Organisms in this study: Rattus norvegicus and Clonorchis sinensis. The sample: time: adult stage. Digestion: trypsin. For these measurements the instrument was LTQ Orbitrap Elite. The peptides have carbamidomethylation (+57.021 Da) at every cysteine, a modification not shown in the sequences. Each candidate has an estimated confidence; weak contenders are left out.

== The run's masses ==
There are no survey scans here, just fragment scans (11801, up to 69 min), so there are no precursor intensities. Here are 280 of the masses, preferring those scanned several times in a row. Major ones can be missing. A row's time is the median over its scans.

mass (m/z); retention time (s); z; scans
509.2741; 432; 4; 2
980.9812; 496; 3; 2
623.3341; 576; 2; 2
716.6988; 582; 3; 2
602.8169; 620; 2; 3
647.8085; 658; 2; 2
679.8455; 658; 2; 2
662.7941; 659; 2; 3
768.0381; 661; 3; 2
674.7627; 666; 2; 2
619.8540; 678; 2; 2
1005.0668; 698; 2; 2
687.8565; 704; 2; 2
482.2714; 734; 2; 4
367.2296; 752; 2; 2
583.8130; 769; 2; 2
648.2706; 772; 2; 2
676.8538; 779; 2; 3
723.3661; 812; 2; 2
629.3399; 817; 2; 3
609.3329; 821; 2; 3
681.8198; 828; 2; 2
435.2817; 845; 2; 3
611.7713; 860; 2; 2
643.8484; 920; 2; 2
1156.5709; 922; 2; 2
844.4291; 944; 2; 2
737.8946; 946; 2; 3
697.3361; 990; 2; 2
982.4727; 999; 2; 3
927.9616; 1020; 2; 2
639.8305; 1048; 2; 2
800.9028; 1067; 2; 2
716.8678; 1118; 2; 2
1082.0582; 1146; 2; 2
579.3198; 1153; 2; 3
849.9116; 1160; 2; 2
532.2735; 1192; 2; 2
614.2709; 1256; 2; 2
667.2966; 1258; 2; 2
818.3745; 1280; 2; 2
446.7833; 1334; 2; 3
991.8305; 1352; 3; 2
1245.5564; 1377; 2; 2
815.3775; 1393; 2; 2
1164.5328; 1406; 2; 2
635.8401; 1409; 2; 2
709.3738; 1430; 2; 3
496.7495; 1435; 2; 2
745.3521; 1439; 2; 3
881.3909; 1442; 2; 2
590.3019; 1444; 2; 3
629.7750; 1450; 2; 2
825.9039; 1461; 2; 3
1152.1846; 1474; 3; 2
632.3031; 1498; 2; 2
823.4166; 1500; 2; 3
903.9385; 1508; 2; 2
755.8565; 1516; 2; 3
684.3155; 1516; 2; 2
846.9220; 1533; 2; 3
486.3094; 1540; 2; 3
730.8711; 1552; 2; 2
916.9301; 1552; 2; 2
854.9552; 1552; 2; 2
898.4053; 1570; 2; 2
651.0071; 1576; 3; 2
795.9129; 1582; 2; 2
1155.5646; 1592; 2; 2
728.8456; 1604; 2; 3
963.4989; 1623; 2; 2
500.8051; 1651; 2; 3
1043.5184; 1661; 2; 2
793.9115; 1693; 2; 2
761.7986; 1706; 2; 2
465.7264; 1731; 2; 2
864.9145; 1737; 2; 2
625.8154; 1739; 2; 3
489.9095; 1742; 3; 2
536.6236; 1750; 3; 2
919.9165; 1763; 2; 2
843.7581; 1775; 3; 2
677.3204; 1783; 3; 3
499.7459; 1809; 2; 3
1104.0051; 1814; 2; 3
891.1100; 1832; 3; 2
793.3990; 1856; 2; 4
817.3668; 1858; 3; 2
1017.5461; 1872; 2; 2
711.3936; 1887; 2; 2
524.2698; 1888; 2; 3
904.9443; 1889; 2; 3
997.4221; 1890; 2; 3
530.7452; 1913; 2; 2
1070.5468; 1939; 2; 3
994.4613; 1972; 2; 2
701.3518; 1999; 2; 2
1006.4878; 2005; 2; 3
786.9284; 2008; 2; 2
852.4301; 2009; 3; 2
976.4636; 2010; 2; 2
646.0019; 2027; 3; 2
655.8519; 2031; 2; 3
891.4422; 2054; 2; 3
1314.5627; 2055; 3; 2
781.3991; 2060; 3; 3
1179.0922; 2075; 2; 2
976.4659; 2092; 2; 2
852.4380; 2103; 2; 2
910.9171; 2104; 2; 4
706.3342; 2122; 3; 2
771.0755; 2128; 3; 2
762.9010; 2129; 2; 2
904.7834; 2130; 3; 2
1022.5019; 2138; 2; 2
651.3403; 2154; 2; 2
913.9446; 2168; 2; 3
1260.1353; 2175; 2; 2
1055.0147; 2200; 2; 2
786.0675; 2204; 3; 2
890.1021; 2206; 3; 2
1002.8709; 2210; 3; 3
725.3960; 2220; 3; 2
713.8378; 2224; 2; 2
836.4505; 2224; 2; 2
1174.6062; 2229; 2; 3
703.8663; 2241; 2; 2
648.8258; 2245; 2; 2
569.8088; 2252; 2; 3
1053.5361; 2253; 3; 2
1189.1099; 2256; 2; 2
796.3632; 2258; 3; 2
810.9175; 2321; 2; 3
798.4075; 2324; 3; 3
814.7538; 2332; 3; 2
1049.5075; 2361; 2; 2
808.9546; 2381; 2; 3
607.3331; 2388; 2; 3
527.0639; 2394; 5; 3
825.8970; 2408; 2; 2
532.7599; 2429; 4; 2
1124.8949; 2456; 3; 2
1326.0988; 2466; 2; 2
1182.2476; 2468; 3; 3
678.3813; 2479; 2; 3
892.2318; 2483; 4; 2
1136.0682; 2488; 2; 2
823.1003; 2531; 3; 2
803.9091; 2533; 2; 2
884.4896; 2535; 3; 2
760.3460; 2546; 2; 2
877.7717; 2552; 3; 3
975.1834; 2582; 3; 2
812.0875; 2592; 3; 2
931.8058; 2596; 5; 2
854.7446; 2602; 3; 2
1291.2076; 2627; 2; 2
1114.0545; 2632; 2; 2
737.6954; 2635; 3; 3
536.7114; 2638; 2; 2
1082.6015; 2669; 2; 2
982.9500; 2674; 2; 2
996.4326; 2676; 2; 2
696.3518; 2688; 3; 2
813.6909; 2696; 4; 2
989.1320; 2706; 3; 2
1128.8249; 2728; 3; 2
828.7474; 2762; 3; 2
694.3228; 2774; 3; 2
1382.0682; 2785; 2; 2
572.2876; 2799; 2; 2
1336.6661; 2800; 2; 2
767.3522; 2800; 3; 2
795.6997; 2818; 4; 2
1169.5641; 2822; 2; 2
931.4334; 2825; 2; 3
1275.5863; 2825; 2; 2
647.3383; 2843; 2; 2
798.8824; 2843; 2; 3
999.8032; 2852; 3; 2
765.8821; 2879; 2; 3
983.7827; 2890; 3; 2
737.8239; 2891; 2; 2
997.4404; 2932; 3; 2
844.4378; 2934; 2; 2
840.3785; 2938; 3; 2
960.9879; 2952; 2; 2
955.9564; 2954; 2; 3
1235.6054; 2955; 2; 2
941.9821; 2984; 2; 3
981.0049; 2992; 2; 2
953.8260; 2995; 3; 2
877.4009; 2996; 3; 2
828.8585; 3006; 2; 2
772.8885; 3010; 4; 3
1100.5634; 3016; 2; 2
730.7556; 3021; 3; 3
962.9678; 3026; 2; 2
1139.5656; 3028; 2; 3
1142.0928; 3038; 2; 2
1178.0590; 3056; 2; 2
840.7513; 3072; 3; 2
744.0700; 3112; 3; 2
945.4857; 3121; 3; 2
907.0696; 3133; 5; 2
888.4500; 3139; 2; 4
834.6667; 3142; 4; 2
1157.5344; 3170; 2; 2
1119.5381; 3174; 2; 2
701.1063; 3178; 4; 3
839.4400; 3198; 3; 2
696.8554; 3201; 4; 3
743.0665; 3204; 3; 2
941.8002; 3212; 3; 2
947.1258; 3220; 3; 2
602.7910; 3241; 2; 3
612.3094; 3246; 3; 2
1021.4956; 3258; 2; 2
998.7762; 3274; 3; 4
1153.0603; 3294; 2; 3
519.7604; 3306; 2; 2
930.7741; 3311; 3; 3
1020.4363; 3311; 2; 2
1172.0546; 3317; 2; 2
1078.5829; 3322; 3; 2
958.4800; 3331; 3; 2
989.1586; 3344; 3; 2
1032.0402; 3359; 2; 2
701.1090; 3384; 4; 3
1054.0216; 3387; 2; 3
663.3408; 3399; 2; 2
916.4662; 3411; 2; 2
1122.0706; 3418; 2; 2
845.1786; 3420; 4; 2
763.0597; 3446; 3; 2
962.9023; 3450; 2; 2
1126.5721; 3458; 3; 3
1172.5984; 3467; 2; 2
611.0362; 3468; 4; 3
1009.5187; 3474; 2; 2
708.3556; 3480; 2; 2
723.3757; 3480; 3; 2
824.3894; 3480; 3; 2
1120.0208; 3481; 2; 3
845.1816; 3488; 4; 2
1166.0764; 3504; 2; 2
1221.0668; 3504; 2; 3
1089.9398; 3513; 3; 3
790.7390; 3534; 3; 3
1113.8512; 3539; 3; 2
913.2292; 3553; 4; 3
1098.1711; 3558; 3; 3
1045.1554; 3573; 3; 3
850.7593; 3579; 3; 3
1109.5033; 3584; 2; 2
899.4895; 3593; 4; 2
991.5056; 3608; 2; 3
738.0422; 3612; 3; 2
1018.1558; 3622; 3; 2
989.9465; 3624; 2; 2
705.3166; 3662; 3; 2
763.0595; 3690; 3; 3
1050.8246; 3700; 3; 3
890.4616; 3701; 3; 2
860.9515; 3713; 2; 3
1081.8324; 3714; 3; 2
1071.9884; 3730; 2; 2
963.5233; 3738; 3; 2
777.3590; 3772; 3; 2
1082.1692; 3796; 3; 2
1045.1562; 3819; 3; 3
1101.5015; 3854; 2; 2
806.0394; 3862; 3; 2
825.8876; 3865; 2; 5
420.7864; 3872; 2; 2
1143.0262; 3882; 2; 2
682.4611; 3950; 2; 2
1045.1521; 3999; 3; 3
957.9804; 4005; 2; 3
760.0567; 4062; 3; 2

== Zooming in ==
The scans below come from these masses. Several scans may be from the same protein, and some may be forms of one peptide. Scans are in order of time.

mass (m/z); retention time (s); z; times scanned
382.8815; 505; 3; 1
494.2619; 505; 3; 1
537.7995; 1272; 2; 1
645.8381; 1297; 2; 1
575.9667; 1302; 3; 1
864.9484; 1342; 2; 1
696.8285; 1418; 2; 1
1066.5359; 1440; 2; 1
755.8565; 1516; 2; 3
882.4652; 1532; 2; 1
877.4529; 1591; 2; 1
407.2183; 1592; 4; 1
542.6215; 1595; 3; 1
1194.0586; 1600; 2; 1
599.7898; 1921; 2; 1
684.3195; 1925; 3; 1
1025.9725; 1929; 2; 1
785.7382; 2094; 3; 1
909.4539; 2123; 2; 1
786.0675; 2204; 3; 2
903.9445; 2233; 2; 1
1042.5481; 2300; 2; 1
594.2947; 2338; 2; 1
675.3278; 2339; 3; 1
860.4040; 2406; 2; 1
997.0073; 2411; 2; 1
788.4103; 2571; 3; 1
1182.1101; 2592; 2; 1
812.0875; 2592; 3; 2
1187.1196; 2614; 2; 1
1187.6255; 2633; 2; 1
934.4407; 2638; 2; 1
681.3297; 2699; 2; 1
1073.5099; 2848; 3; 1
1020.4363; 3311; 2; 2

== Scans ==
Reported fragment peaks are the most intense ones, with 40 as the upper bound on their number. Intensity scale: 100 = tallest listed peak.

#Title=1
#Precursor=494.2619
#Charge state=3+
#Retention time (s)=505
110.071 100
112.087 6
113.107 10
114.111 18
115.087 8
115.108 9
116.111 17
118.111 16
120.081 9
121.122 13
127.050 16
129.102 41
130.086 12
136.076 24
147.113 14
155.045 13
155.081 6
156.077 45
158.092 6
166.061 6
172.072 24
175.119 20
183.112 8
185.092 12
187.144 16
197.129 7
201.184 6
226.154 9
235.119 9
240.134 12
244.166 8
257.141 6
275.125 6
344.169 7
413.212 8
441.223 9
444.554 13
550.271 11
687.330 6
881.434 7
What each peak is: 156.08 = y1 +H | 413.21 = y4 +GTV | 550.27 = y5 +H | 687.33 = y6 +H | 344.17 = y6 2+ | 881.43 = y8 +PP | 441.22 = y8 2+ | 172.07 = b2 +GN | 155.05 = b2-NH3 | 110.07 = imm. H
Hits:
1. GNLTTLPPHHGTVH, 85%
Protein: Neurexin-3, variant 2 (CSKR_105655, A0A8T1LT49)

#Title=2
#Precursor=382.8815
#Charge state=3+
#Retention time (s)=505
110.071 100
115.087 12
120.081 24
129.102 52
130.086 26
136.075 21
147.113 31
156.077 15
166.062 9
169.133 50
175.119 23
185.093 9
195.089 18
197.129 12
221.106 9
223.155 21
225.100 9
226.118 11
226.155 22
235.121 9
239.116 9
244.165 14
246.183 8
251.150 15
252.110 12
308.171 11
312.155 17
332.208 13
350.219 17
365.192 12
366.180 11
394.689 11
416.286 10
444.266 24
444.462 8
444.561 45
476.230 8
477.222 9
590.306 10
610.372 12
What each peak is: 147.11 = y1 +K | 246.18 = y2 +V | 416.29 = y4 +GL | 610.37 = y6 +GH | 197.13 = b2 +PV | 312.16 = b3 +D | 366.18 = b7 2+ | 394.69 = b8 2+ +G | 129.10 = y1-H2O | 130.09 = y1-NH3 | 169.13 = a2 | 252.11 = internal GHG | 308.17 = internal HGL | 365.19 = internal GHGL | 477.22 = internal PQGHG | 590.31 = internal PQGHGL | 110.07 = imm. H
Hits:
1. PVDPQGHGLVK, 99%
Protein: Filamin (CLF_101494, G7Y5W0)

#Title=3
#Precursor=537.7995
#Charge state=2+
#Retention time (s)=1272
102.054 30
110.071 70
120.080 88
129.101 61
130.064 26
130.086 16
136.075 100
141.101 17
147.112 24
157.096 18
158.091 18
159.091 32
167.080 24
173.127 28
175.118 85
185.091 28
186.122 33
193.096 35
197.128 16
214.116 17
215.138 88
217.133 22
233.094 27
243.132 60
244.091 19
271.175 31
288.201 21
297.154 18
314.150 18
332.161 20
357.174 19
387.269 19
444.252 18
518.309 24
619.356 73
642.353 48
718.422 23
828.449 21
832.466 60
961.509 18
What each peak is: 175.12 = y1 +R | 288.20 = y2 +L | 387.27 = y3 +V | 518.31 = y4 +M | 619.36 = y5 +T | 718.42 = y6 +V | 832.47 = y7 +N | 961.51 = y8 +E | 243.13 = b2 +LE | 357.17 = b3 +N | 158.09 = y1-NH3 | 271.18 = y2-NH3 | 215.14 = a2 | 314.15 = internal VTM-H2O | 332.16 = internal VTM | 102.05 = imm. E
Hits:
1. LENVTMVLR, 99%
Protein: Filamin (CLF_101494, G7Y5W0)

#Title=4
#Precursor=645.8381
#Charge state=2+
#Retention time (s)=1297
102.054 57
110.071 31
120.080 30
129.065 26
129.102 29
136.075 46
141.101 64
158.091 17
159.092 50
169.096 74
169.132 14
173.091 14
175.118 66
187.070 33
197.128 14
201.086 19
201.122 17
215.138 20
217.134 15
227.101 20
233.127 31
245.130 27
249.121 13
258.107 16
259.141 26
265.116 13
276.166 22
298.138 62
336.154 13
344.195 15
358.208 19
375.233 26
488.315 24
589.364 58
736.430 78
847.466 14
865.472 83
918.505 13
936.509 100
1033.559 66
What each peak is: 175.12 = y1 +R | 276.17 = y2 +T | 375.23 = y3 +V | 488.32 = y4 +L | 589.36 = y5 +T | 736.43 = y6 +F | 865.47 = y7 +E | 936.51 = y8 +A | 1033.56 = y9 +P | 129.07 = b2 +AG | 258.11 = b3 +E | 158.09 = y1-NH3 | 259.14 = y2-NH3 | 358.21 = y3-NH3 | 847.47 = y7-H2O | 918.51 = y8-H2O | 141.10 = internal PA-CO | 169.10 = internal PA | 173.09 = internal AE-CO | 187.07 = internal GE | 197.13 = internal TL-H2O | 201.09 = internal AE | 201.12 = internal VT | 215.14 = internal TL | 227.10 = internal EP | 249.12 = internal FT | 298.14 = internal EPA | 102.05 = imm. E | 120.08 = imm. F
Hits:
1. AGEPAEFTLVTR, 99%
Protein: Filamin (CLF_101494, G7Y5W0)

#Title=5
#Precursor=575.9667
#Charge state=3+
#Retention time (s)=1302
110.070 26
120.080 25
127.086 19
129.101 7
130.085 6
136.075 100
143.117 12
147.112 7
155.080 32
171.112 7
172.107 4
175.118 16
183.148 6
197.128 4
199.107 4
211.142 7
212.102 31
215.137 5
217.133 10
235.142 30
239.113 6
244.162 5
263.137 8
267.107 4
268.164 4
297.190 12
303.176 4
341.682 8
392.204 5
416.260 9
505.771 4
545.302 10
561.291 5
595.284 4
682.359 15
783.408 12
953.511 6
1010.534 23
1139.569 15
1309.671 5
What each peak is: 175.12 = y1 +R | 303.18 = y2 +Q | 416.26 = y3 +L | 545.30 = y4 +E | 682.36 = y5 +H | 341.68 = y5 2+ | 783.41 = y6 +T | 392.20 = y6 2+ | 953.51 = y8 +GL | 1010.53 = y9 +G | 505.77 = y9 2+ | 1139.57 = y10 +E | 1309.67 = y12 +GL | 263.14 = b2 +VY | 561.29 = y10-H2O 2+ | 235.14 = a2 | 127.09 = internal GP-CO | 143.12 = internal GL-CO | 155.08 = internal GP | 171.11 = internal GL | 197.13 = internal LT-H2O | 212.10 = internal GPG | 215.14 = internal LT | 239.11 = internal TH | 267.11 = internal HE | 268.16 = internal PGL | 110.07 = imm. H | 136.08 = imm. Y
Hits:
1. VYGPGLEGGLTHELQR, 99%
Protein: Filamin (CLF_101494, G7Y5W0)

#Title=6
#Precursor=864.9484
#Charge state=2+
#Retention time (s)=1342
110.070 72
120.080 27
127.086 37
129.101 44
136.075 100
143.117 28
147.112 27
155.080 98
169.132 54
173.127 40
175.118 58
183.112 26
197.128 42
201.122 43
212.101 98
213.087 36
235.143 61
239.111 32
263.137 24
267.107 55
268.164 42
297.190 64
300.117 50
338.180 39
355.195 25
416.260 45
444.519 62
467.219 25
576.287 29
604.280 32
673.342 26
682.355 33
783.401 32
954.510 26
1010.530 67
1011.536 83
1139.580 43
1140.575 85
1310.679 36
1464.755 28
What each peak is: 175.12 = y1 +R | 416.26 = y3 +LQ | 682.36 = y5 +HE | 783.40 = y6 +T | 1010.53 = y9 +GGL | 1139.58 = y10 +E | 263.14 = b2 +VY | 235.14 = a2 | 212.10 = internal GPG | 268.16 = internal PGL | 110.07 = imm. H | 136.08 = imm. Y | 1011.54 = y9 isotope | 1140.58 = y10 isotope
Hits:
1. VYGPGLEGGLTHELQR isolated at M+3, 90%
Protein: Filamin (CLF_101494, G7Y5W0)

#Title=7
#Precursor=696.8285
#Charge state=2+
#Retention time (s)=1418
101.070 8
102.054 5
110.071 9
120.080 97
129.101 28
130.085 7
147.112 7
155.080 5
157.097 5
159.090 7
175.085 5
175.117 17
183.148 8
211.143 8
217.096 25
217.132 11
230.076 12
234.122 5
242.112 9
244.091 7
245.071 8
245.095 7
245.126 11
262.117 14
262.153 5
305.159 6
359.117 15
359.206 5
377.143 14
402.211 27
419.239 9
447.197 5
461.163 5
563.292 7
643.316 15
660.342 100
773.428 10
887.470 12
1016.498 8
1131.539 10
What each peak is: 175.12 = y1 +R | 419.24 = y3 +PF | 563.29 = y5 +GS | 660.34 = y6 +P | 773.43 = y7 +I | 887.47 = y8 +N | 1016.50 = y9 +E | 1131.54 = y10 +D | 262.12 = b2 +FN | 377.14 = b3 +D | 305.16 = y2-NH3 | 402.21 = y3-NH3 | 643.32 = y6-NH3 | 245.10 = b2-NH3 | 234.12 = a2 | 155.08 = internal PG | 183.15 = internal IP-CO | 211.14 = internal IP | 217.13 = internal PF-CO | 230.08 = internal ND | 242.11 = internal PGS | 244.09 = internal EN | 245.13 = internal PF | 359.12 = internal NDE | 102.05 = imm. E | 120.08 = imm. F
Hits:
1. FNDENIPGSPFR, 99%
Protein: Filamin (CLF_101494, G7Y5W0)

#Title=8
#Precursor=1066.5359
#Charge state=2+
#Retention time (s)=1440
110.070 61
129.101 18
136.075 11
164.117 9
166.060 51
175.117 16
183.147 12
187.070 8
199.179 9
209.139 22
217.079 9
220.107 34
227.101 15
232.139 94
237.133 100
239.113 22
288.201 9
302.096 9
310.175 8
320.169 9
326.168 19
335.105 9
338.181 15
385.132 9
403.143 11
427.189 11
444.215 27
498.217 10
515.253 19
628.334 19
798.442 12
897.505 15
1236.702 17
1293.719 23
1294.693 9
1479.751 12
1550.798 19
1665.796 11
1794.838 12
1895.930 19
What each peak is: 175.12 = y1 +R | 232.14 = y2 +G | 444.22 = y4 +PD | 515.25 = y5 +A | 628.33 = y6 +I | 798.44 = y8 +AV | 897.51 = y9 +V | 1236.70 = y12 +PLE | 1293.72 = y13 +G | 1479.75 = y15 +GE | 1550.80 = y16 +A | 1895.93 = y19 +TED | 237.13 = b2 +VH | 338.18 = b3 +T | 427.19 = y4-NH3 | 320.17 = b3-H2O | 209.14 = a2 | 187.07 = internal DA | 239.11 = internal HT | 110.07 = imm. H
Hits:
1. VHTEDAGEGPLEVAVIAPDGR, 99%
Protein: Filamin (CLF_101494, G7Y5W0)

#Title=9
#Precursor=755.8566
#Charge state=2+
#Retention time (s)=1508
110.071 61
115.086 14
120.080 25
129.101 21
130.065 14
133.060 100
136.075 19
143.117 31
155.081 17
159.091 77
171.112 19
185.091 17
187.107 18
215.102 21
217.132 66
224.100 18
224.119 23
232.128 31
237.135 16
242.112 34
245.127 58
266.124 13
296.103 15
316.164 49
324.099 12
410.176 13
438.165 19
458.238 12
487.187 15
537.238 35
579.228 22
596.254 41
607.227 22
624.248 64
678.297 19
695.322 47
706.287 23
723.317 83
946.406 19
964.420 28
What each peak is: 133.06 = y1 +N | 232.13 = y2 +V | 487.19 = b4 | 624.25 = b5 +H | 723.32 = b6 +V | 964.42 = b9 +PGS | 215.10 = y2-NH3 | 607.23 = b5-NH3 | 706.29 = b6-NH3 | 946.41 = b9-H2O | 596.25 = a5 | 695.32 = a6 | 143.12 = internal AV-CO | 155.08 = internal PG | 171.11 = internal AV | 185.09 = internal SP | 217.13 = internal PF-CO | 224.10 = internal PGS-H2O | 237.14 = internal HV | 242.11 = internal PGS | 245.13 = internal PF | 266.12 = internal QH | 316.16 = internal PFA | 110.07 = imm. H | 120.08 = imm. F | 159.09 = imm. W
Hits:
1. WGDQHVPGSPFAVN, 90%
Protein: Filamin (CLF_101494, G7Y5W0)

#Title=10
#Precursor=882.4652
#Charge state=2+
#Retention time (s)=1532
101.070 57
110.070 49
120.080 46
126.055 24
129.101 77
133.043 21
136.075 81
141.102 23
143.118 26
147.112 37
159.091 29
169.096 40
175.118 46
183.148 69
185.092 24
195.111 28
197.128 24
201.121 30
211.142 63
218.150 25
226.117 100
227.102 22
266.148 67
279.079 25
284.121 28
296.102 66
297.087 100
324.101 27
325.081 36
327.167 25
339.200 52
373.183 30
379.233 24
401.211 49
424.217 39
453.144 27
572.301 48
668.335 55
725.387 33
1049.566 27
What each peak is: 147.11 = y1 +K | 218.15 = y2 +A | 572.30 = y6 | 284.12 = b3 +DAP | 129.10 = y1-H2O | 201.12 = y2-NH3 | 401.21 = y4-NH3
Hits:
1. DAPPAPLSVTIEGPAEAK isolated at M+1, 60%
Protein: Filamin (CLF_101494, G7Y5W0), if the peptide is right

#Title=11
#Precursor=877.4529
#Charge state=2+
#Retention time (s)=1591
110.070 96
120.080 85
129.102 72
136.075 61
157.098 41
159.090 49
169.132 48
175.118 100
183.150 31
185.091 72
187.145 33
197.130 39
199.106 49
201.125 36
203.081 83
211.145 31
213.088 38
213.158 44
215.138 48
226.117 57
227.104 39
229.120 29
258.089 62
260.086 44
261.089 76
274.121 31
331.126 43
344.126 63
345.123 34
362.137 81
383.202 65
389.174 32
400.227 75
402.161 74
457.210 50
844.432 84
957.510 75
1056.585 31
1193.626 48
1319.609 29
What each peak is: 175.12 = y1 +R | 400.23 = y3 +PQ | 844.43 = y7 | 957.51 = y8 +L | 1056.59 = y9 +V | 1193.63 = y10 +H | 185.09 = b2 +SP | 383.20 = y3-NH3 | 157.10 = a2 | 110.07 = imm. H | 120.08 = imm. F
Hits:
1. SPFTQHVLPAFEPQR, 99%
Protein: Filamin (CLF_101494, G7Y5W0)

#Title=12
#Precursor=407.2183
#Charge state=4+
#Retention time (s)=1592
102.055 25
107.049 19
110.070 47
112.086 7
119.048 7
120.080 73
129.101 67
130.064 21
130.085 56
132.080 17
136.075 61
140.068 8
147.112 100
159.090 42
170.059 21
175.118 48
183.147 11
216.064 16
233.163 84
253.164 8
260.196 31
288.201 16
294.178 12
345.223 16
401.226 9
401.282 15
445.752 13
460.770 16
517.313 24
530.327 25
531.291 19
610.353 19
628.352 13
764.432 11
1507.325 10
What each peak is: 175.12 = y1 +R | 288.20 = y2 +I | 401.28 = y3 +I | 530.33 = y4 +E | 764.43 = y6 +PH | 460.77 = y7 2+ +R | 517.31 = y8 2+ +L | 610.35 = y9 2+ +W | 102.06 = imm. E | 110.07 = imm. H | 112.09 = imm. R-NH3 | 136.08 = imm. Y | 159.09 = imm. W
Hits:
1. NYEWLRPHEIIR, 99%
Protein: Calpain-B (CLF_102631, G7Y893)

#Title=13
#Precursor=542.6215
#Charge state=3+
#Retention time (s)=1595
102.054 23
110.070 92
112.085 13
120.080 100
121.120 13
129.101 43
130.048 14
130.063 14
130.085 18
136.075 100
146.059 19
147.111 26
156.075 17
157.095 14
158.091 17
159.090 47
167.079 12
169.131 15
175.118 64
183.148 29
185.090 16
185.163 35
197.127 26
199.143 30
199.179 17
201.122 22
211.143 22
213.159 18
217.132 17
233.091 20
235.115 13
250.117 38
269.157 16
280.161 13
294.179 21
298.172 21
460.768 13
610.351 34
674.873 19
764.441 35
The same neutral mass as scan 12, in a different charge state and at about the same time. The peaks in common include that scan's y1, y6, y7 2+ and y9 2+.
What each peak is: 175.12 = y1 +R | 764.44 = y6 | 460.77 = y7 2+ +R | 610.35 = y9 2+ +WL | 674.87 = y10 2+ +E | 158.09 = y1-NH3 | 250.12 = a2 | 235.12 = internal PH | 102.05 = imm. E | 110.07 = imm. H | 112.09 = imm. R-NH3 | 136.08 = imm. Y | 159.09 = imm. W
Hits:
1. NYEWLRPHEIIR, 90%
Protein: Calpain-B (CLF_102631, G7Y893)

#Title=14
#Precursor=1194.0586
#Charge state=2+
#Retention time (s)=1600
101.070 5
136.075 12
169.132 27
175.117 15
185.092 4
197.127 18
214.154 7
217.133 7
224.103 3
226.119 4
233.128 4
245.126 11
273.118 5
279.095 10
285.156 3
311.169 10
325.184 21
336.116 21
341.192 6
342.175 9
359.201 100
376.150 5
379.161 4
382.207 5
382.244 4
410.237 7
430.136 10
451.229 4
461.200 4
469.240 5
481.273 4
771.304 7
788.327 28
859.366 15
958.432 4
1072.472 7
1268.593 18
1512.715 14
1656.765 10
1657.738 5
What each peak is: 175.12 = y1 +R | 359.20 = y3 +PS | 788.33 = y7 | 859.37 = y8 +A | 958.43 = y9 +V | 1072.47 = y10 +N | 1268.59 = y12 +PV | 1512.72 = y14 +PF | 1656.77 = y16 +GS | 279.10 = b2 +YD | 336.12 = b3 +G | 245.13 = y2-NH3 | 341.19 = y3-H2O | 342.18 = y3-NH3 | 771.30 = y7-NH3 | 169.13 = internal PV-CO | 185.09 = internal SP | 197.13 = internal PV | 226.12 = internal GAP | 273.12 = internal QGS | 285.16 = internal VQG | 311.17 = internal PVN | 325.18 = internal PVQ | 382.21 = internal PVQG | 410.24 = internal PVNV | 430.14 = internal PGCD | 469.24 = internal PVQGS | 481.27 = internal PVNVA | 101.07 = imm. Q | 136.08 = imm. Y
Hits:
1. YDGAPVQGSPFPVNVAPGCDPSR, 99%
Protein: Filamin (CLF_101494, G7Y5W0)

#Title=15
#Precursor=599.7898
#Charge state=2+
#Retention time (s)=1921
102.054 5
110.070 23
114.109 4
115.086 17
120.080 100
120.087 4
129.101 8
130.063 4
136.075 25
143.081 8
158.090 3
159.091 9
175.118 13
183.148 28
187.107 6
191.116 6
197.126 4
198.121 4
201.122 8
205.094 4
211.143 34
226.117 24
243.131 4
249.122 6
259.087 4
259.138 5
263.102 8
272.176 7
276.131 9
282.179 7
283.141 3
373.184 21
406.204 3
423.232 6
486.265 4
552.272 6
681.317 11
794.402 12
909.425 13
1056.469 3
What each peak is: 175.12 = y1 +R | 423.23 = y3 +FT | 552.27 = y4 +E | 681.32 = y5 +E | 794.40 = y6 +I | 909.43 = y7 +D | 143.08 = b2 +AA | 158.09 = y1-NH3 | 259.14 = y2-NH3 | 406.20 = y3-NH3 | 115.09 = a2 | 243.13 = internal IE | 249.12 = internal FT | 263.10 = internal FD | 102.05 = imm. E | 120.08 = imm. F
Hits:
1. AAFDIEEFTR, 99%
Protein: Calpain-B (CLF_102631, G7Y893)

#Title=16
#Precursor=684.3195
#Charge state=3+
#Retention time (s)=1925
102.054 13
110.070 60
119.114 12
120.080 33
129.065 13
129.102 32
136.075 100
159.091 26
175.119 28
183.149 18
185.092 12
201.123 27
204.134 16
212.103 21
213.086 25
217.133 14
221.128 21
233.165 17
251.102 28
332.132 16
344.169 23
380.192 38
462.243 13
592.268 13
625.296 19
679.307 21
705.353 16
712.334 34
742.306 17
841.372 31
What each peak is: 175.12 = y1 +R | 462.24 = y3 +TW | 625.30 = y4 +Y | 712.33 = y5 +S | 841.37 = y6 +E | 380.19 = b3 +ELH | 592.27 = b5 +PD | 705.35 = b6 +L | 344.17 = y2-NH3 | 102.05 = a1 | 185.09 = internal PD-CO | 213.09 = internal PD | 251.10 = internal SY | 110.07 = imm. H | 136.08 = imm. Y | 159.09 = imm. W
Hits:
1. ELHPDLQVDYESYTWR, 90%
Protein: Elongation factor 1-gamma (CSKR_104441, A0A8T1MFA5)

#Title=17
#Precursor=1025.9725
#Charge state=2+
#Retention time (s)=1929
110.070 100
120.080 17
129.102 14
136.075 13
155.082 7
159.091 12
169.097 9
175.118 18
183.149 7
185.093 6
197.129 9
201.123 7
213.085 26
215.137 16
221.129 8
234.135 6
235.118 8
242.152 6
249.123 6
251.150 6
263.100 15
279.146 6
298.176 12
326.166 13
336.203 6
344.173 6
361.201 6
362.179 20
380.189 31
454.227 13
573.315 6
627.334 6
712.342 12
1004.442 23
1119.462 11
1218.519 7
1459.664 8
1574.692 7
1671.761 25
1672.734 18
The same neutral mass as scan 16, in a different charge state and at about the same time. The peaks in common include scan 16's b3, y1 and y5.
What each peak is: 175.12 = y1 +R | 361.20 = y2 +W | 712.34 = y5 +SYT | 1004.44 = y7 +YE | 1119.46 = y8 +D | 1218.52 = y9 +V | 1459.66 = y11 +LQ | 1574.69 = y12 +D | 1671.76 = y13 +P | 380.19 = b3 +ELH | 344.17 = y2-NH3 | 362.18 = b3-H2O | 1672.73 = b14-H2O | 215.14 = a2 | 185.09 = internal PD-CO | 213.09 = internal PD | 235.12 = internal HP | 251.15 = internal LH | 326.17 = internal PDL | 454.23 = internal PDLQ | 110.07 = imm. H | 136.08 = imm. Y | 159.09 = imm. W
Hits:
1. ELHPDLQVDYESYTWR, 99%
Protein: Elongation factor 1-gamma (CSKR_104441, A0A8T1MFA5)

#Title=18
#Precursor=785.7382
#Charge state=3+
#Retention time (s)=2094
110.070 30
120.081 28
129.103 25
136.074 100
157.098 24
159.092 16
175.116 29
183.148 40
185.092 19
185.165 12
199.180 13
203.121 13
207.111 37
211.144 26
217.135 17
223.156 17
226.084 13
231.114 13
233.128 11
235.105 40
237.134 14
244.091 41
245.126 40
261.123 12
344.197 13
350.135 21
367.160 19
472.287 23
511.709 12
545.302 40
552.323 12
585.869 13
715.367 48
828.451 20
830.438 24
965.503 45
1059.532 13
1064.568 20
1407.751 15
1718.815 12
What each peak is: 175.12 = y1 +R | 472.29 = y4 +PSL | 715.37 = y7 +GGE | 828.45 = y8 +I | 965.50 = y9 +H | 1064.57 = y10 +V | 1407.75 = y13 +PFV | 235.11 = b2 +YA | 350.14 = b3 +D | 207.11 = a2 | 244.09 = internal DQ | 245.13 = internal PF | 110.07 = imm. H | 120.08 = imm. F | 136.07 = imm. Y
Hits:
1. YADQLVNGSPFVVHIGGEPSLR, 90%
Protein: Filamin (CLF_101494, G7Y5W0)

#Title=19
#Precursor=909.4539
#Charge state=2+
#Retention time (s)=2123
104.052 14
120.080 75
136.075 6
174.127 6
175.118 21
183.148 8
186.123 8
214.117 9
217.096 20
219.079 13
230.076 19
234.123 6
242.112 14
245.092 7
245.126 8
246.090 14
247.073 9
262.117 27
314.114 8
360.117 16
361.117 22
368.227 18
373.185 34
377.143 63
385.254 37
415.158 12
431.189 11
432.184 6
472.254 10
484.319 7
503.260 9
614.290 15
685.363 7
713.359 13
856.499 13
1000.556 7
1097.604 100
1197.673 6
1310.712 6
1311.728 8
What each peak is: 175.12 = y1 +R | 385.25 = y3 +PI | 484.32 = y4 +V | 856.50 = y7 +PFQ | 1000.56 = y9 +GS | 1097.60 = y10 +P | 1310.71 = y12 +NV | 262.12 = b2 +FN | 377.14 = b3 +D | 368.23 = y3-NH3 | 245.09 = b2-NH3 | 360.12 = b3-NH3 | 234.12 = a2 | 186.12 = internal NV-CO | 214.12 = internal NV | 219.08 = internal DM-CO | 230.08 = internal ND | 242.11 = internal PGS | 245.13 = internal PF | 246.09 = internal MN | 247.07 = internal DM | 361.12 = internal NDM | 373.19 = internal PFQ | 472.25 = internal PFQV | 614.29 = internal PGSPFQ | 104.05 = imm. M | 120.08 = imm. F
Hits:
1. FNDMNVPGSPFQVPIR, 99%
Protein: Filamin (CLF_101494, G7Y5W0)

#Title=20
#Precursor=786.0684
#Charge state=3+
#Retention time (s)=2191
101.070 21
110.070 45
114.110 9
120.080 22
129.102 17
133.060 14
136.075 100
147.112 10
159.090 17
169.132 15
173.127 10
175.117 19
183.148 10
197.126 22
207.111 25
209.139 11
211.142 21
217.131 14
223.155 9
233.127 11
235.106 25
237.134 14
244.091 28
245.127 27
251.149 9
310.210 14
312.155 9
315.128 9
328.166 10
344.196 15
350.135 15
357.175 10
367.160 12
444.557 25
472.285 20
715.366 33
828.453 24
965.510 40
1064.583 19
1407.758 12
Relative to scan 18, the neutral mass is about 0.99 Da heavier. Recurring here: scan 18's b3, y1, y4, y7, y8, y9, y10 and y13.
What each peak is: 175.12 = y1 +R | 472.29 = y4 +PSL | 715.37 = y7 +GGE | 828.45 = y8 +I | 965.51 = y9 +H | 1064.58 = y10 +V | 1407.76 = y13 +PFV | 235.11 = b2 +YA | 350.14 = b3 +D | 207.11 = a2 | 209.14 = internal VH-CO | 217.13 = internal PF-CO | 223.16 = internal HI-CO | 237.13 = internal VH | 244.09 = internal DQ | 245.13 = internal PF | 251.15 = internal HI | 315.13 = internal ADQ | 344.20 = internal PFV | 357.18 = internal DQL | 101.07 = imm. Q | 110.07 = imm. H | 120.08 = imm. F | 136.08 = imm. Y
Hits:
1. YADQLVN[Deamidated]GSPFVVHIGGEPSLR, 85%
Protein: Filamin (CLF_101494, G7Y5W0)

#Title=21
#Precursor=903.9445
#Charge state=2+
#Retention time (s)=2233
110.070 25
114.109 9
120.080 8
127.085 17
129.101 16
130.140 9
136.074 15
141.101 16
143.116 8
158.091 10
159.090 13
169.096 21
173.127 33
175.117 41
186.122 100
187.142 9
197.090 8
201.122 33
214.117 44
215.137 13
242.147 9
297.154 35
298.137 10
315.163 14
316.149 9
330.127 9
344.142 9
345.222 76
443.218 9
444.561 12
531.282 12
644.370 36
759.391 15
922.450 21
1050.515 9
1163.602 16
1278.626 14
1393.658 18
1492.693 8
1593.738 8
What each peak is: 175.12 = y1 +R | 345.22 = y3 +GL | 531.28 = y5 +AD | 644.37 = y6 +L | 759.39 = y7 +D | 922.45 = y8 +Y | 1050.52 = y9 +Q | 1163.60 = y10 +L | 1278.63 = y11 +D | 1393.66 = y12 +D | 1492.69 = y13 +V | 1593.74 = y14 +T | 214.12 = b2 +NV | 315.16 = b3 +T | 158.09 = y1-NH3 | 443.22 = y4-NH3 | 197.09 = b2-NH3 | 297.15 = b3-H2O | 298.14 = b3-NH3 | 186.12 = a2 | 173.13 = internal VT-CO | 201.12 = internal VT | 242.15 = internal LQ | 316.15 = internal TVD | 330.13 = internal VDD | 344.14 = internal DDL | 136.07 = imm. Y
Hits:
1. NVTVDDLQYDLADGLR, 99%
Protein: Filamin (CLF_101494, G7Y5W0)

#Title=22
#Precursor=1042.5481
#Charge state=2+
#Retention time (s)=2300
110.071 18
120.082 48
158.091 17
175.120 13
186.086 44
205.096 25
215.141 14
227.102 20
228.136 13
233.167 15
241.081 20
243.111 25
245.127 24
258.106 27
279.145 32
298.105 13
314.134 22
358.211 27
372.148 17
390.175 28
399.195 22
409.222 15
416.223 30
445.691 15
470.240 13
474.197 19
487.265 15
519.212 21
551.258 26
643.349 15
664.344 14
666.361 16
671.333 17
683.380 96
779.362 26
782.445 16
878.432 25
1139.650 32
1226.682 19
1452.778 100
What each peak is: 175.12 = y1 +R | 416.22 = y4 +PSG | 487.27 = y5 +A | 683.38 = y7 +PV | 782.45 = y8 +V | 1139.65 = y11 +PFL | 1226.68 = y12 +S | 1452.78 = y14 +PE | 205.10 = b2 +FG | 390.18 = b4 +GQ | 519.21 = b5 +E | 158.09 = y1-NH3 | 399.20 = y4-NH3 | 186.09 = internal GQ | 227.10 = internal PE | 245.13 = internal PF | 258.11 = internal QE | 314.13 = internal PES | 358.21 = internal PFL | 372.15 = internal GGQE | 671.33 = internal PESPFL | 120.08 = imm. F
Hits:
1. FGGQEIPESPFLVPVAPSGR, 99%
Protein: Filamin (CLF_101494, G7Y5W0)

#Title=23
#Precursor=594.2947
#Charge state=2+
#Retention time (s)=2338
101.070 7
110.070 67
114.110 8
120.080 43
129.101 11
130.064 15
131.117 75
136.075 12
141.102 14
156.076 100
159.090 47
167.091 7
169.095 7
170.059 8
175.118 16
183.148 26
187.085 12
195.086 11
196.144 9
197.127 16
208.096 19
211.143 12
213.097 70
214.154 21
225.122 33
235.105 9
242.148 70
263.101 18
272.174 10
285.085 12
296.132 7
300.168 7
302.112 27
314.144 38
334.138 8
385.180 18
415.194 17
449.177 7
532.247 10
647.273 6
What each peak is: 156.08 = y1 +H | 213.10 = y2 +G | 314.14 = y3 +T | 385.18 = y4 +A | 532.25 = y5 +F | 647.27 = y6 +D | 242.15 = b2 +LQ | 195.09 = y2-H2O | 296.13 = y3-H2O | 225.12 = b2-NH3 | 214.15 = a2 | 235.11 = internal DF-CO | 263.10 = internal DF | 272.17 = internal LW-CO | 300.17 = internal LW | 302.11 = internal WD | 334.14 = internal DFA | 415.19 = internal LWD | 449.18 = internal WDF | 101.07 = imm. Q | 110.07 = imm. H | 120.08 = imm. F | 159.09 = imm. W
Hits:
1. LQLWDFATGH, 99%
Protein: Neurexin-3, variant 2 (CSKR_105655, A0A8T1LT49)

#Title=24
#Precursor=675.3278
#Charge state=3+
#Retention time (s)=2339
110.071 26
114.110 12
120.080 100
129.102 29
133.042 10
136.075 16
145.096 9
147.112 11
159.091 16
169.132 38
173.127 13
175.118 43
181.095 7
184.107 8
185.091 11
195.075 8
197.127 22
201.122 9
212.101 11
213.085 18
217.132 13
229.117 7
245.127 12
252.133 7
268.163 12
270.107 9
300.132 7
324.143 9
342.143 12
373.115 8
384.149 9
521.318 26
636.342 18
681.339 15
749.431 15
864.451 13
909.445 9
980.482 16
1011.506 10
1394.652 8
What each peak is: 175.12 = y1 +R | 521.32 = y4 +AFK | 636.34 = y5 +D | 749.43 = y6 +I | 864.45 = y7 +D | 1011.51 = y8 +F | 1394.65 = y12 | 212.10 = b2 +NP | 217.13 = y3-NH3 2+ | 195.08 = b2-NH3 | 342.14 = b3-NH3 | 184.11 = a2 | 173.13 = internal SL-CO | 185.09 = internal PD-CO | 201.12 = internal SL | 213.09 = internal PD | 229.12 = internal DI | 245.13 = internal PF | 270.11 = internal PDG | 384.15 = internal PDGN | 120.08 = imm. F
Hits:
1. NPFASLPDGNFDIDAFKR, 90%
Protein: Elongation factor 1-gamma (CSKR_104441, A0A8T1MFA5)

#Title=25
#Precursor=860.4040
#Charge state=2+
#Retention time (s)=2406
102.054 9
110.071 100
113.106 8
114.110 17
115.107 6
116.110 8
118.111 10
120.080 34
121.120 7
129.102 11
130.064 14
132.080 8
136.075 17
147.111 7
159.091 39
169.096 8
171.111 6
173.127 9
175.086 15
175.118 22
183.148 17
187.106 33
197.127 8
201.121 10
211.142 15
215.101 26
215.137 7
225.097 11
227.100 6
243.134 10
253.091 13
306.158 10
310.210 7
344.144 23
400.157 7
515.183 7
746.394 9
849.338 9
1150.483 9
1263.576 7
What each peak is: 175.12 = y1 +R | 306.16 = y2 +M | 746.39 = y6 | 1150.48 = y9 +ECD | 1263.58 = y10 +I | 215.10 = b2 +DV | 344.14 = b3 +E | 187.11 = a2 | 310.21 = internal PLV | 102.05 = imm. E
Hits:
1. DVEIIECDMPLVMR, 99%
Protein: Tegument antigen (CSKR_108225, A0A8T1MSG8)

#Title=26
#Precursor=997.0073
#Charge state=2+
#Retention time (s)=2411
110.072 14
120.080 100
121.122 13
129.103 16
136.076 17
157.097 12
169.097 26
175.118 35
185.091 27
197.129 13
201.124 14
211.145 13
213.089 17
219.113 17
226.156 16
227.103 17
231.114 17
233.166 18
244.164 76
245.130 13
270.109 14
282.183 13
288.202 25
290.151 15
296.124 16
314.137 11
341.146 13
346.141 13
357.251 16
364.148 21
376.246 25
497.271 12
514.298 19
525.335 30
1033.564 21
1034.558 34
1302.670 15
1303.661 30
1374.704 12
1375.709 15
What each peak is: 175.12 = y1 +R | 288.20 = y2 +L | 514.30 = y4 +PE | 1033.56 = y9 | 1302.67 = y12 +GPD | 290.15 = b3 +AAF | 497.27 = y4-NH3 | 270.11 = internal GPD | 341.15 = internal AGPD | 346.14 = internal FTD-H2O | 364.15 = internal FTD | 120.08 = imm. F | 136.08 = imm. Y | 1034.56 = y9 isotope
Hits:
1. AAFTDIAGPDGVLSYPELR isolated at M+1, 85%
Protein: Calpain-B (CLF_102631, G7Y893)

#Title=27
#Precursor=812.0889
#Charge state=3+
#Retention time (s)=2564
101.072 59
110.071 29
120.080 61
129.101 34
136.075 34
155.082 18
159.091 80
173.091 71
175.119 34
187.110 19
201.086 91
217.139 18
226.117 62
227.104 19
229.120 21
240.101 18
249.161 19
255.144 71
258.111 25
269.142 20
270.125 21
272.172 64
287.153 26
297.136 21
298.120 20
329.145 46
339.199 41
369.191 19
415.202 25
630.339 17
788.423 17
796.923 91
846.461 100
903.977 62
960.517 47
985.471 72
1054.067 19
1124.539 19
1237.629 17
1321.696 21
What each peak is: 175.12 = y1 +R | 272.17 = y2 +P | 630.34 = y5 +MIN | 985.47 = y8 +PEE | 796.92 = y13 2+ | 846.46 = y14 2+ +V | 903.98 = y15 2+ +D | 960.52 = y16 2+ +L | 201.09 = b2 +AE | 329.15 = b3 +Q | 255.14 = y2-NH3 | 369.19 = y3-NH3 | 1124.54 = y9-NH3 | 1237.63 = y10-NH3 | 788.42 = y13-NH3 2+ | 173.09 = a2 | 226.12 = internal PQ | 227.10 = internal PE | 339.20 = internal PQL | 101.07 = imm. Q | 159.09 = imm. W
Hits:
1. AEQWLDVPQLIRPEEMINPR, 99%
Protein: Filamin (CLF_101494, G7Y5W0)

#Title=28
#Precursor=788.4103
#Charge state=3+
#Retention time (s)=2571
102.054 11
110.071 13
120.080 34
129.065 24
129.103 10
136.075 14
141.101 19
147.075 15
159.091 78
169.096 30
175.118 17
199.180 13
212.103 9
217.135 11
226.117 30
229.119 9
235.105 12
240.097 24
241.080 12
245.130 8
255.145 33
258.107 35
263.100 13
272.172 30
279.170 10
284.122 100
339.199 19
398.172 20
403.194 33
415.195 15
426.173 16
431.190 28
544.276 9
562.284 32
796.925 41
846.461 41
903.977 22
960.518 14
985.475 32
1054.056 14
Compared with scan 27, the neutral mass is about 71.04 Da lighter. Shared peaks include that scan's y1, y2, y8, y13 2+, y14 2+, y15 2+ and y16 2+. Shifted by that mass: scan 27's b3 to 258.11 (b2 here).
What each peak is: 175.12 = y1 +R | 272.17 = y2 +P | 985.48 = y8 | 796.93 = y13 2+ | 846.46 = y14 2+ +V | 903.98 = y15 2+ +D | 960.52 = y16 2+ +L | 258.11 = b2 +EQ | 255.15 = y2-NH3 | 562.28 = y9-H2O 2+ | 240.10 = b2-H2O | 241.08 = b2-NH3 | 426.17 = b3-H2O | 102.05 = a1 | 212.10 = internal NP | 217.14 = internal MI-CO | 226.12 = internal PQ | 229.12 = internal LD | 245.13 = internal MI | 339.20 = internal PQL | 415.20 = internal WLD | 159.09 = imm. W
Hits:
1. EQWLDVPQLIRPEEMINPR, 90%
Protein: Filamin (CLF_101494, G7Y5W0)

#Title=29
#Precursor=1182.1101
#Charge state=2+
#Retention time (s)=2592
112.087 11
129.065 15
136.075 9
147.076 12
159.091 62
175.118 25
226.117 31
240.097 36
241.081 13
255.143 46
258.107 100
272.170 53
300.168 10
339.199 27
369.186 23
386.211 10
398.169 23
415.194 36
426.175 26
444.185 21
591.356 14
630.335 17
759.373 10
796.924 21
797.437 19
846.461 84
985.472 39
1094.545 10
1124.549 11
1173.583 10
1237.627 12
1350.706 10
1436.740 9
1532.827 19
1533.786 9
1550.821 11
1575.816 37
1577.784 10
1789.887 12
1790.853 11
The same neutral mass as scan 28, at another charge and at about the same time. The peaks in common include scan 28's b2, y1, y2, y8, y13 2+ and y14 2+.
What each peak is: 175.12 = y1 +R | 272.17 = y2 +P | 386.21 = y3 +N | 630.34 = y5 +MI | 759.37 = y6 +E | 985.47 = y8 +PE | 796.92 = y13 2+ | 846.46 = y14 2+ +V | 258.11 = b2 +EQ | 444.19 = b3 +W | 255.14 = y2-NH3 | 369.19 = y3-NH3 | 1124.55 = y9-NH3 | 1237.63 = y10-NH3 | 1350.71 = y11-NH3 | 1575.82 = y13-NH3 | 240.10 = b2-H2O | 241.08 = b2-NH3 | 426.18 = b3-H2O | 1173.58 = prec-NH3 2+ | 226.12 = internal PQ | 300.17 = internal WL | 339.20 = internal PQL | 415.19 = internal WLD | 112.09 = imm. R-NH3 | 159.09 = imm. W
Hits:
1. EQWLDVPQLIRPEEMINPR, 99%
Protein: Filamin (CLF_101494, G7Y5W0)

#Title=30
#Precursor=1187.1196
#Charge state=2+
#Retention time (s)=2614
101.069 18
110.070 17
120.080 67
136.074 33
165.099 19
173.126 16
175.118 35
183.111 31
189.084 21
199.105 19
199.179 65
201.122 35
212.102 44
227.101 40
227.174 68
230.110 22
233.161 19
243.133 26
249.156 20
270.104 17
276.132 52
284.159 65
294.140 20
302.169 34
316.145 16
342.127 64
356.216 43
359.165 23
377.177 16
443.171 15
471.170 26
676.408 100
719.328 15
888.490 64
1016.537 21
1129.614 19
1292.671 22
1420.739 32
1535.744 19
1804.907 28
What each peak is: 175.12 = y1 +R | 676.41 = y6 | 888.49 = y8 +PD | 1016.54 = y9 +Q | 1129.61 = y10 +L | 1292.67 = y11 +Y | 1420.74 = y12 +Q | 1804.91 = y16 | 227.17 = b2 +LL | 356.22 = b3 +E | 199.18 = a2 | 212.10 = internal NP | 243.13 = internal LE | 270.10 = internal PDG | 276.13 = internal GAF | 101.07 = imm. Q | 120.08 = imm. F | 136.07 = imm. Y
Hits:
1. LLEVNPATDQYLQPDGAFLLR, 90%
Protein: Growth factor receptor-binding protein 2 (CLF_101575, G7Y625)

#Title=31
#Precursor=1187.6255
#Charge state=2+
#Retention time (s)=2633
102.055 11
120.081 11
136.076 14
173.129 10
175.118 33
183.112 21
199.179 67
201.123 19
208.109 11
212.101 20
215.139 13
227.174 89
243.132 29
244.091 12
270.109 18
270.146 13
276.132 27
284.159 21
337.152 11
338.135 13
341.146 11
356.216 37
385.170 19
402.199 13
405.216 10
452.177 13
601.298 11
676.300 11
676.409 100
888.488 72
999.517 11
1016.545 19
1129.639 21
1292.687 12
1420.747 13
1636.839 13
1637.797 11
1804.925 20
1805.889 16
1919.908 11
What each peak is: 175.12 = y1 +R | 676.41 = y6 | 888.49 = y8 +PD | 1016.55 = y9 +Q | 1129.64 = y10 +L | 1292.69 = y11 +Y | 1420.75 = y12 +Q | 1636.84 = y14 +TD | 1804.93 = y16 +PA | 227.17 = b2 +LL | 356.22 = b3 +E | 999.52 = y9-NH3 | 199.18 = a2 | 212.10 = internal NP | 215.14 = internal LE-CO | 243.13 = internal LE | 244.09 = internal DQ | 270.11 = internal PDG | 270.15 = internal PAT | 276.13 = internal GAF | 341.15 = internal QPD | 385.17 = internal PATD | 601.30 = internal PDGAFL | 102.06 = imm. E | 120.08 = imm. F | 136.08 = imm. Y
Hits:
1. LLEVNPATDQYLQPDGAFLLR isolated at M+1, 90%
2. LLEVN[Deamidated]PATDQYLQPDGAFLLR, 5%
Deamidation and a 13C precursor both add about 1 Da.
Protein: Growth factor receptor-binding protein 2 (CLF_101575, G7Y625)

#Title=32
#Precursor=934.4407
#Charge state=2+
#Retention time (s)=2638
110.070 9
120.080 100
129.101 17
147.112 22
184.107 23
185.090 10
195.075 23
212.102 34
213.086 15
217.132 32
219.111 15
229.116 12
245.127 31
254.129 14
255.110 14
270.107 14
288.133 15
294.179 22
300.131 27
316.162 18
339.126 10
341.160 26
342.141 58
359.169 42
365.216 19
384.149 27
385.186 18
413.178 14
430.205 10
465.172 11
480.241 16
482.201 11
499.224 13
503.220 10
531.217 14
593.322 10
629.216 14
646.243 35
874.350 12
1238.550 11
Against scan 24, this peptide measures about 156.09 Da lighter. The peaks in common include that scan's b2. Shifted by that mass: scan 24's y4 to 365.22 (y3 here), y5 to 480.24 (y4 here), y12 to 1238.55 (y11 here).
What each peak is: 147.11 = y1 +K | 294.18 = y2 +F | 365.22 = y3 +A | 480.24 = y4 +D | 593.32 = y5 +I | 1238.55 = y11 | 212.10 = b2 +NP | 359.17 = b3 +F | 430.21 = b4 +A | 129.10 = y1-H2O | 195.08 = b2-NH3 | 341.16 = b3-H2O | 342.14 = b3-NH3 | 413.18 = b4-NH3 | 499.22 = b5-H2O | 184.11 = a2 | 185.09 = internal PD-CO | 213.09 = internal PD | 217.13 = internal PF-CO | 219.11 = internal FA | 229.12 = internal DI | 245.13 = internal PF | 270.11 = internal PDG | 316.16 = internal PFA | 384.15 = internal PDGN | 531.22 = internal PDGNF | 646.24 = internal PDGNFD | 120.08 = imm. F
Hits:
1. NPFASLPDGNFDIDAFK, 99%
Protein: Elongation factor 1-gamma (CSKR_104441, A0A8T1MFA5)

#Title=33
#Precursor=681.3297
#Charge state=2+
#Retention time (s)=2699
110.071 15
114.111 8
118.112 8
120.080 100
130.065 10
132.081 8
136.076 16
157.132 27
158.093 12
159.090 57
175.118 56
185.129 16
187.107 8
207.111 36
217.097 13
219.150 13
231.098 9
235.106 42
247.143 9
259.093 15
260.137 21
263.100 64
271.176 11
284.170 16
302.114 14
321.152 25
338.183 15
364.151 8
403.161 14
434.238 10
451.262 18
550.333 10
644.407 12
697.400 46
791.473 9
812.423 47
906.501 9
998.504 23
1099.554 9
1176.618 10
What each peak is: 175.12 = y1 +R | 338.18 = y2 +Y | 451.26 = y3 +L | 550.33 = y4 +V | 697.40 = y5 +F | 812.42 = y6 +D | 998.50 = y7 +W | 1099.55 = y8 +T | 263.10 = b2 +FD | 364.15 = b3 +T | 158.09 = y1-NH3 | 321.15 = y2-NH3 | 434.24 = y3-NH3 | 235.11 = a2 | 219.15 = internal FV-CO | 247.14 = internal FV | 302.11 = internal WD | 403.16 = internal DTW | 120.08 = imm. F | 136.08 = imm. Y | 159.09 = imm. W
Hits:
1. FDTWDFVLYR, 99%
Protein: Neurexin-3, variant 2 (CSKR_105655, A0A8T1LT49)

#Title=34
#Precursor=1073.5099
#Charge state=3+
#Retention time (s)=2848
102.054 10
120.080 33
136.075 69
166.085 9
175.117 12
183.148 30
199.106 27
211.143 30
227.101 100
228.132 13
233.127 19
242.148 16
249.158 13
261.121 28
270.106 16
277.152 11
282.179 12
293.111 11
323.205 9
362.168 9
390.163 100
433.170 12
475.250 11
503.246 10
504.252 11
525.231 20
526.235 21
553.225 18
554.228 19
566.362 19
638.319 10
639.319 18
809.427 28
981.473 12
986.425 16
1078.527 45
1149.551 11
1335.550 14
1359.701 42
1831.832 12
What each peak is: 175.12 = y1 +R | 809.43 = y6 | 981.47 = y8 +GD | 1078.53 = y9 +P | 1149.55 = y10 +A | 1359.70 = y12 +PL | 228.13 = b2 +LN | 986.43 = b8 | 1335.55 = b11 +GYE | 270.11 = internal PDG | 282.18 = internal PLA | 433.17 = internal PDGY | 475.25 = internal TYLP | 102.05 = imm. E | 120.08 = imm. F | 136.08 = imm. Y
Hits:
1. LNCTERPDGYEFTYLPLAPGDYMINIR, 90%
Protein: Filamin (CLF_101494, G7Y5W0)

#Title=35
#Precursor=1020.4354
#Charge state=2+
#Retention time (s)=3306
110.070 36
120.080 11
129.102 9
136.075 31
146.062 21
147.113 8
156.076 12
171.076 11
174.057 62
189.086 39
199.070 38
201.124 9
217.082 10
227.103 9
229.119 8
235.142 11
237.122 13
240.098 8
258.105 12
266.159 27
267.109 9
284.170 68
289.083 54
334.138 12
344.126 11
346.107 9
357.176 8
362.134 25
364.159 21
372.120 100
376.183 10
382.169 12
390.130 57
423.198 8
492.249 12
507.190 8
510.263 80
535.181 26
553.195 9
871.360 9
What each peak is: 147.11 = y1 +K | 284.17 = y2 +H | 510.26 = y4 +PE | 871.36 = y7 +DMD | 174.06 = b1 +[Acetyl]-M | 289.08 = b2 +D | 390.13 = b3 +T | 553.20 = b4 +Y | 129.10 = y1-H2O | 266.16 = y2-H2O | 492.25 = y4-H2O | 372.12 = b3-H2O | 535.18 = b4-H2O | 146.06 = a1 | 362.13 = a3 | 189.09 = internal DT-CO | 199.07 = internal DT-H2O | 201.12 = internal VE-CO | 217.08 = internal DT | 227.10 = internal PE | 229.12 = internal VE | 240.10 = internal EQ-H2O | 258.11 = internal EQ | 267.11 = internal EH | 344.13 = internal MDP | 357.18 = internal VEQ | 364.16 = internal PEH | 376.18 = internal FLD | 110.07 = imm. H | 120.08 = imm. F | 136.08 = imm. Y
Hits:
1. [Acetyl]-MDTYVEQFLDMDPEHK, 99%
Protein: Tegument antigen (CSKR_108225, A0A8T1MSG8)

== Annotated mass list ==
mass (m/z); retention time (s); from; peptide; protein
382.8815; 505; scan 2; PVDPQGHGLVK; Filamin (G7Y5W0)
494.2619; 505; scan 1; GNLTTLPPHHGTVH; Neurexin-3, variant 2 (A0A8T1LT49)
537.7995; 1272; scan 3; LENVTMVLR; Filamin (G7Y5W0)
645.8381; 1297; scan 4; AGEPAEFTLVTR; Filamin (G7Y5W0)
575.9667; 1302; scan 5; VYGPGLEGGLTHELQR; Filamin (G7Y5W0)
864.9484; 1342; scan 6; VYGPGLEGGLTHELQR isolated at M+3; Filamin (G7Y5W0)
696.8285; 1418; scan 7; FNDENIPGSPFR; Filamin (G7Y5W0)
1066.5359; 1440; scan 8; VHTEDAGEGPLEVAVIAPDGR; Filamin (G7Y5W0)
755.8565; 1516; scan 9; WGDQHVPGSPFAVN; Filamin (G7Y5W0)
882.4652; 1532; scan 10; DAPPAPLSVTIEGPAEAK isolated at M+1 (uncertain); Filamin (G7Y5W0), if the peptide is right
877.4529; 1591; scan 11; SPFTQHVLPAFEPQR; Filamin (G7Y5W0)
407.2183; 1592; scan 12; NYEWLRPHEIIR; Calpain-B (G7Y893)
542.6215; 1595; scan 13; NYEWLRPHEIIR; Calpain-B (G7Y893)
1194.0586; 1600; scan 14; YDGAPVQGSPFPVNVAPGCDPSR; Filamin (G7Y5W0)
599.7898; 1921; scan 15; AAFDIEEFTR; Calpain-B (G7Y893)
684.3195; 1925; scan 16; ELHPDLQVDYESYTWR; Elongation factor 1-gamma (A0A8T1MFA5)
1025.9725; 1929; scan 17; ELHPDLQVDYESYTWR; Elongation factor 1-gamma (A0A8T1MFA5)
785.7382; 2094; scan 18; YADQLVNGSPFVVHIGGEPSLR; Filamin (G7Y5W0)
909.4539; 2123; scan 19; FNDMNVPGSPFQVPIR; Filamin (G7Y5W0)
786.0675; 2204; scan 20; YADQLVN[Deamidated]GSPFVVHIGGEPSLR; Filamin (G7Y5W0)
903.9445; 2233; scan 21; NVTVDDLQYDLADGLR; Filamin (G7Y5W0)
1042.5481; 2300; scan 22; FGGQEIPESPFLVPVAPSGR; Filamin (G7Y5W0)
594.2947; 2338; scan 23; LQLWDFATGH; Neurexin-3, variant 2 (A0A8T1LT49)
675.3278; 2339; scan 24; NPFASLPDGNFDIDAFKR; Elongation factor 1-gamma (A0A8T1MFA5)
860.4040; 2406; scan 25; DVEIIECDMPLVMR; Tegument antigen (A0A8T1MSG8)
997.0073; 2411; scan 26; AAFTDIAGPDGVLSYPELR isolated at M+1; Calpain-B (G7Y893)
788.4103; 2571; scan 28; EQWLDVPQLIRPEEMINPR; Filamin (G7Y5W0)
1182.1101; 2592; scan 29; EQWLDVPQLIRPEEMINPR; Filamin (G7Y5W0)
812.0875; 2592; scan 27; AEQWLDVPQLIRPEEMINPR; Filamin (G7Y5W0)
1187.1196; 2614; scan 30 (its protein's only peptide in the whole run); LLEVNPATDQYLQPDGAFLLR; Growth factor receptor-binding protein 2 (G7Y625) (rests on one peptide)
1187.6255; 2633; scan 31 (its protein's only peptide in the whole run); LLEVNPATDQYLQPDGAFLLR isolated at M+1; Growth factor receptor-binding protein 2 (G7Y625) (rests on one peptide)
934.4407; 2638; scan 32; NPFASLPDGNFDIDAFK; Elongation factor 1-gamma (A0A8T1MFA5)
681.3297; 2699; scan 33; FDTWDFVLYR; Neurexin-3, variant 2 (A0A8T1LT49)
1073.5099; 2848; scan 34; LNCTERPDGYEFTYLPLAPGDYMINIR; Filamin (G7Y5W0)
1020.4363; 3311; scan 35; [Acetyl]-MDTYVEQFLDMDPEHK; Tegument antigen (A0A8T1MSG8)

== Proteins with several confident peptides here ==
- Scans 1, 23 and 33: 3 peptides of Neurexin-3, variant 2 (CSKR_105655, A0A8T1LT49). These scans cover residues 429-438, 2350-2359 and 2513-2526 of its 2659 residues.
- Scans 2, 3, 4, 5, 6, 7, 8, 9, 11, 14, 18, 19, 20, 21, 22, 27, 28, 29 and 34: 16 peptides of Filamin (CLF_101494, G7Y5W0). These scans cover residues 56-71, 98-106, 228-247, 546-566, 1156-1166, 1207-1229, 1232-1247, 1300-1315, 1407-1421, 1499-1518, 1732-1743, 1971-1992, 2164-2175, 2329-2355 and 2483-2496 of its 2498 residues. Scan 10 may belong here too.
- Scans 12, 13, 15 and 26: 3 peptides of Calpain-B (CLF_102631, G7Y893). These scans cover residues 113-124, 591-609 and 740-749 of its 754 residues.
- Scans 16, 17, 24 and 32: 3 peptides of Elongation factor 1-gamma (CSKR_104441, A0A8T1MFA5). These scans cover residues 264-281 and 371-386 of its 419 residues.
- Scans 25 and 35: 2 peptides of Tegument antigen (CSKR_108225, A0A8T1MSG8). These scans cover residues 1-16 and 82-95 of its 172 residues.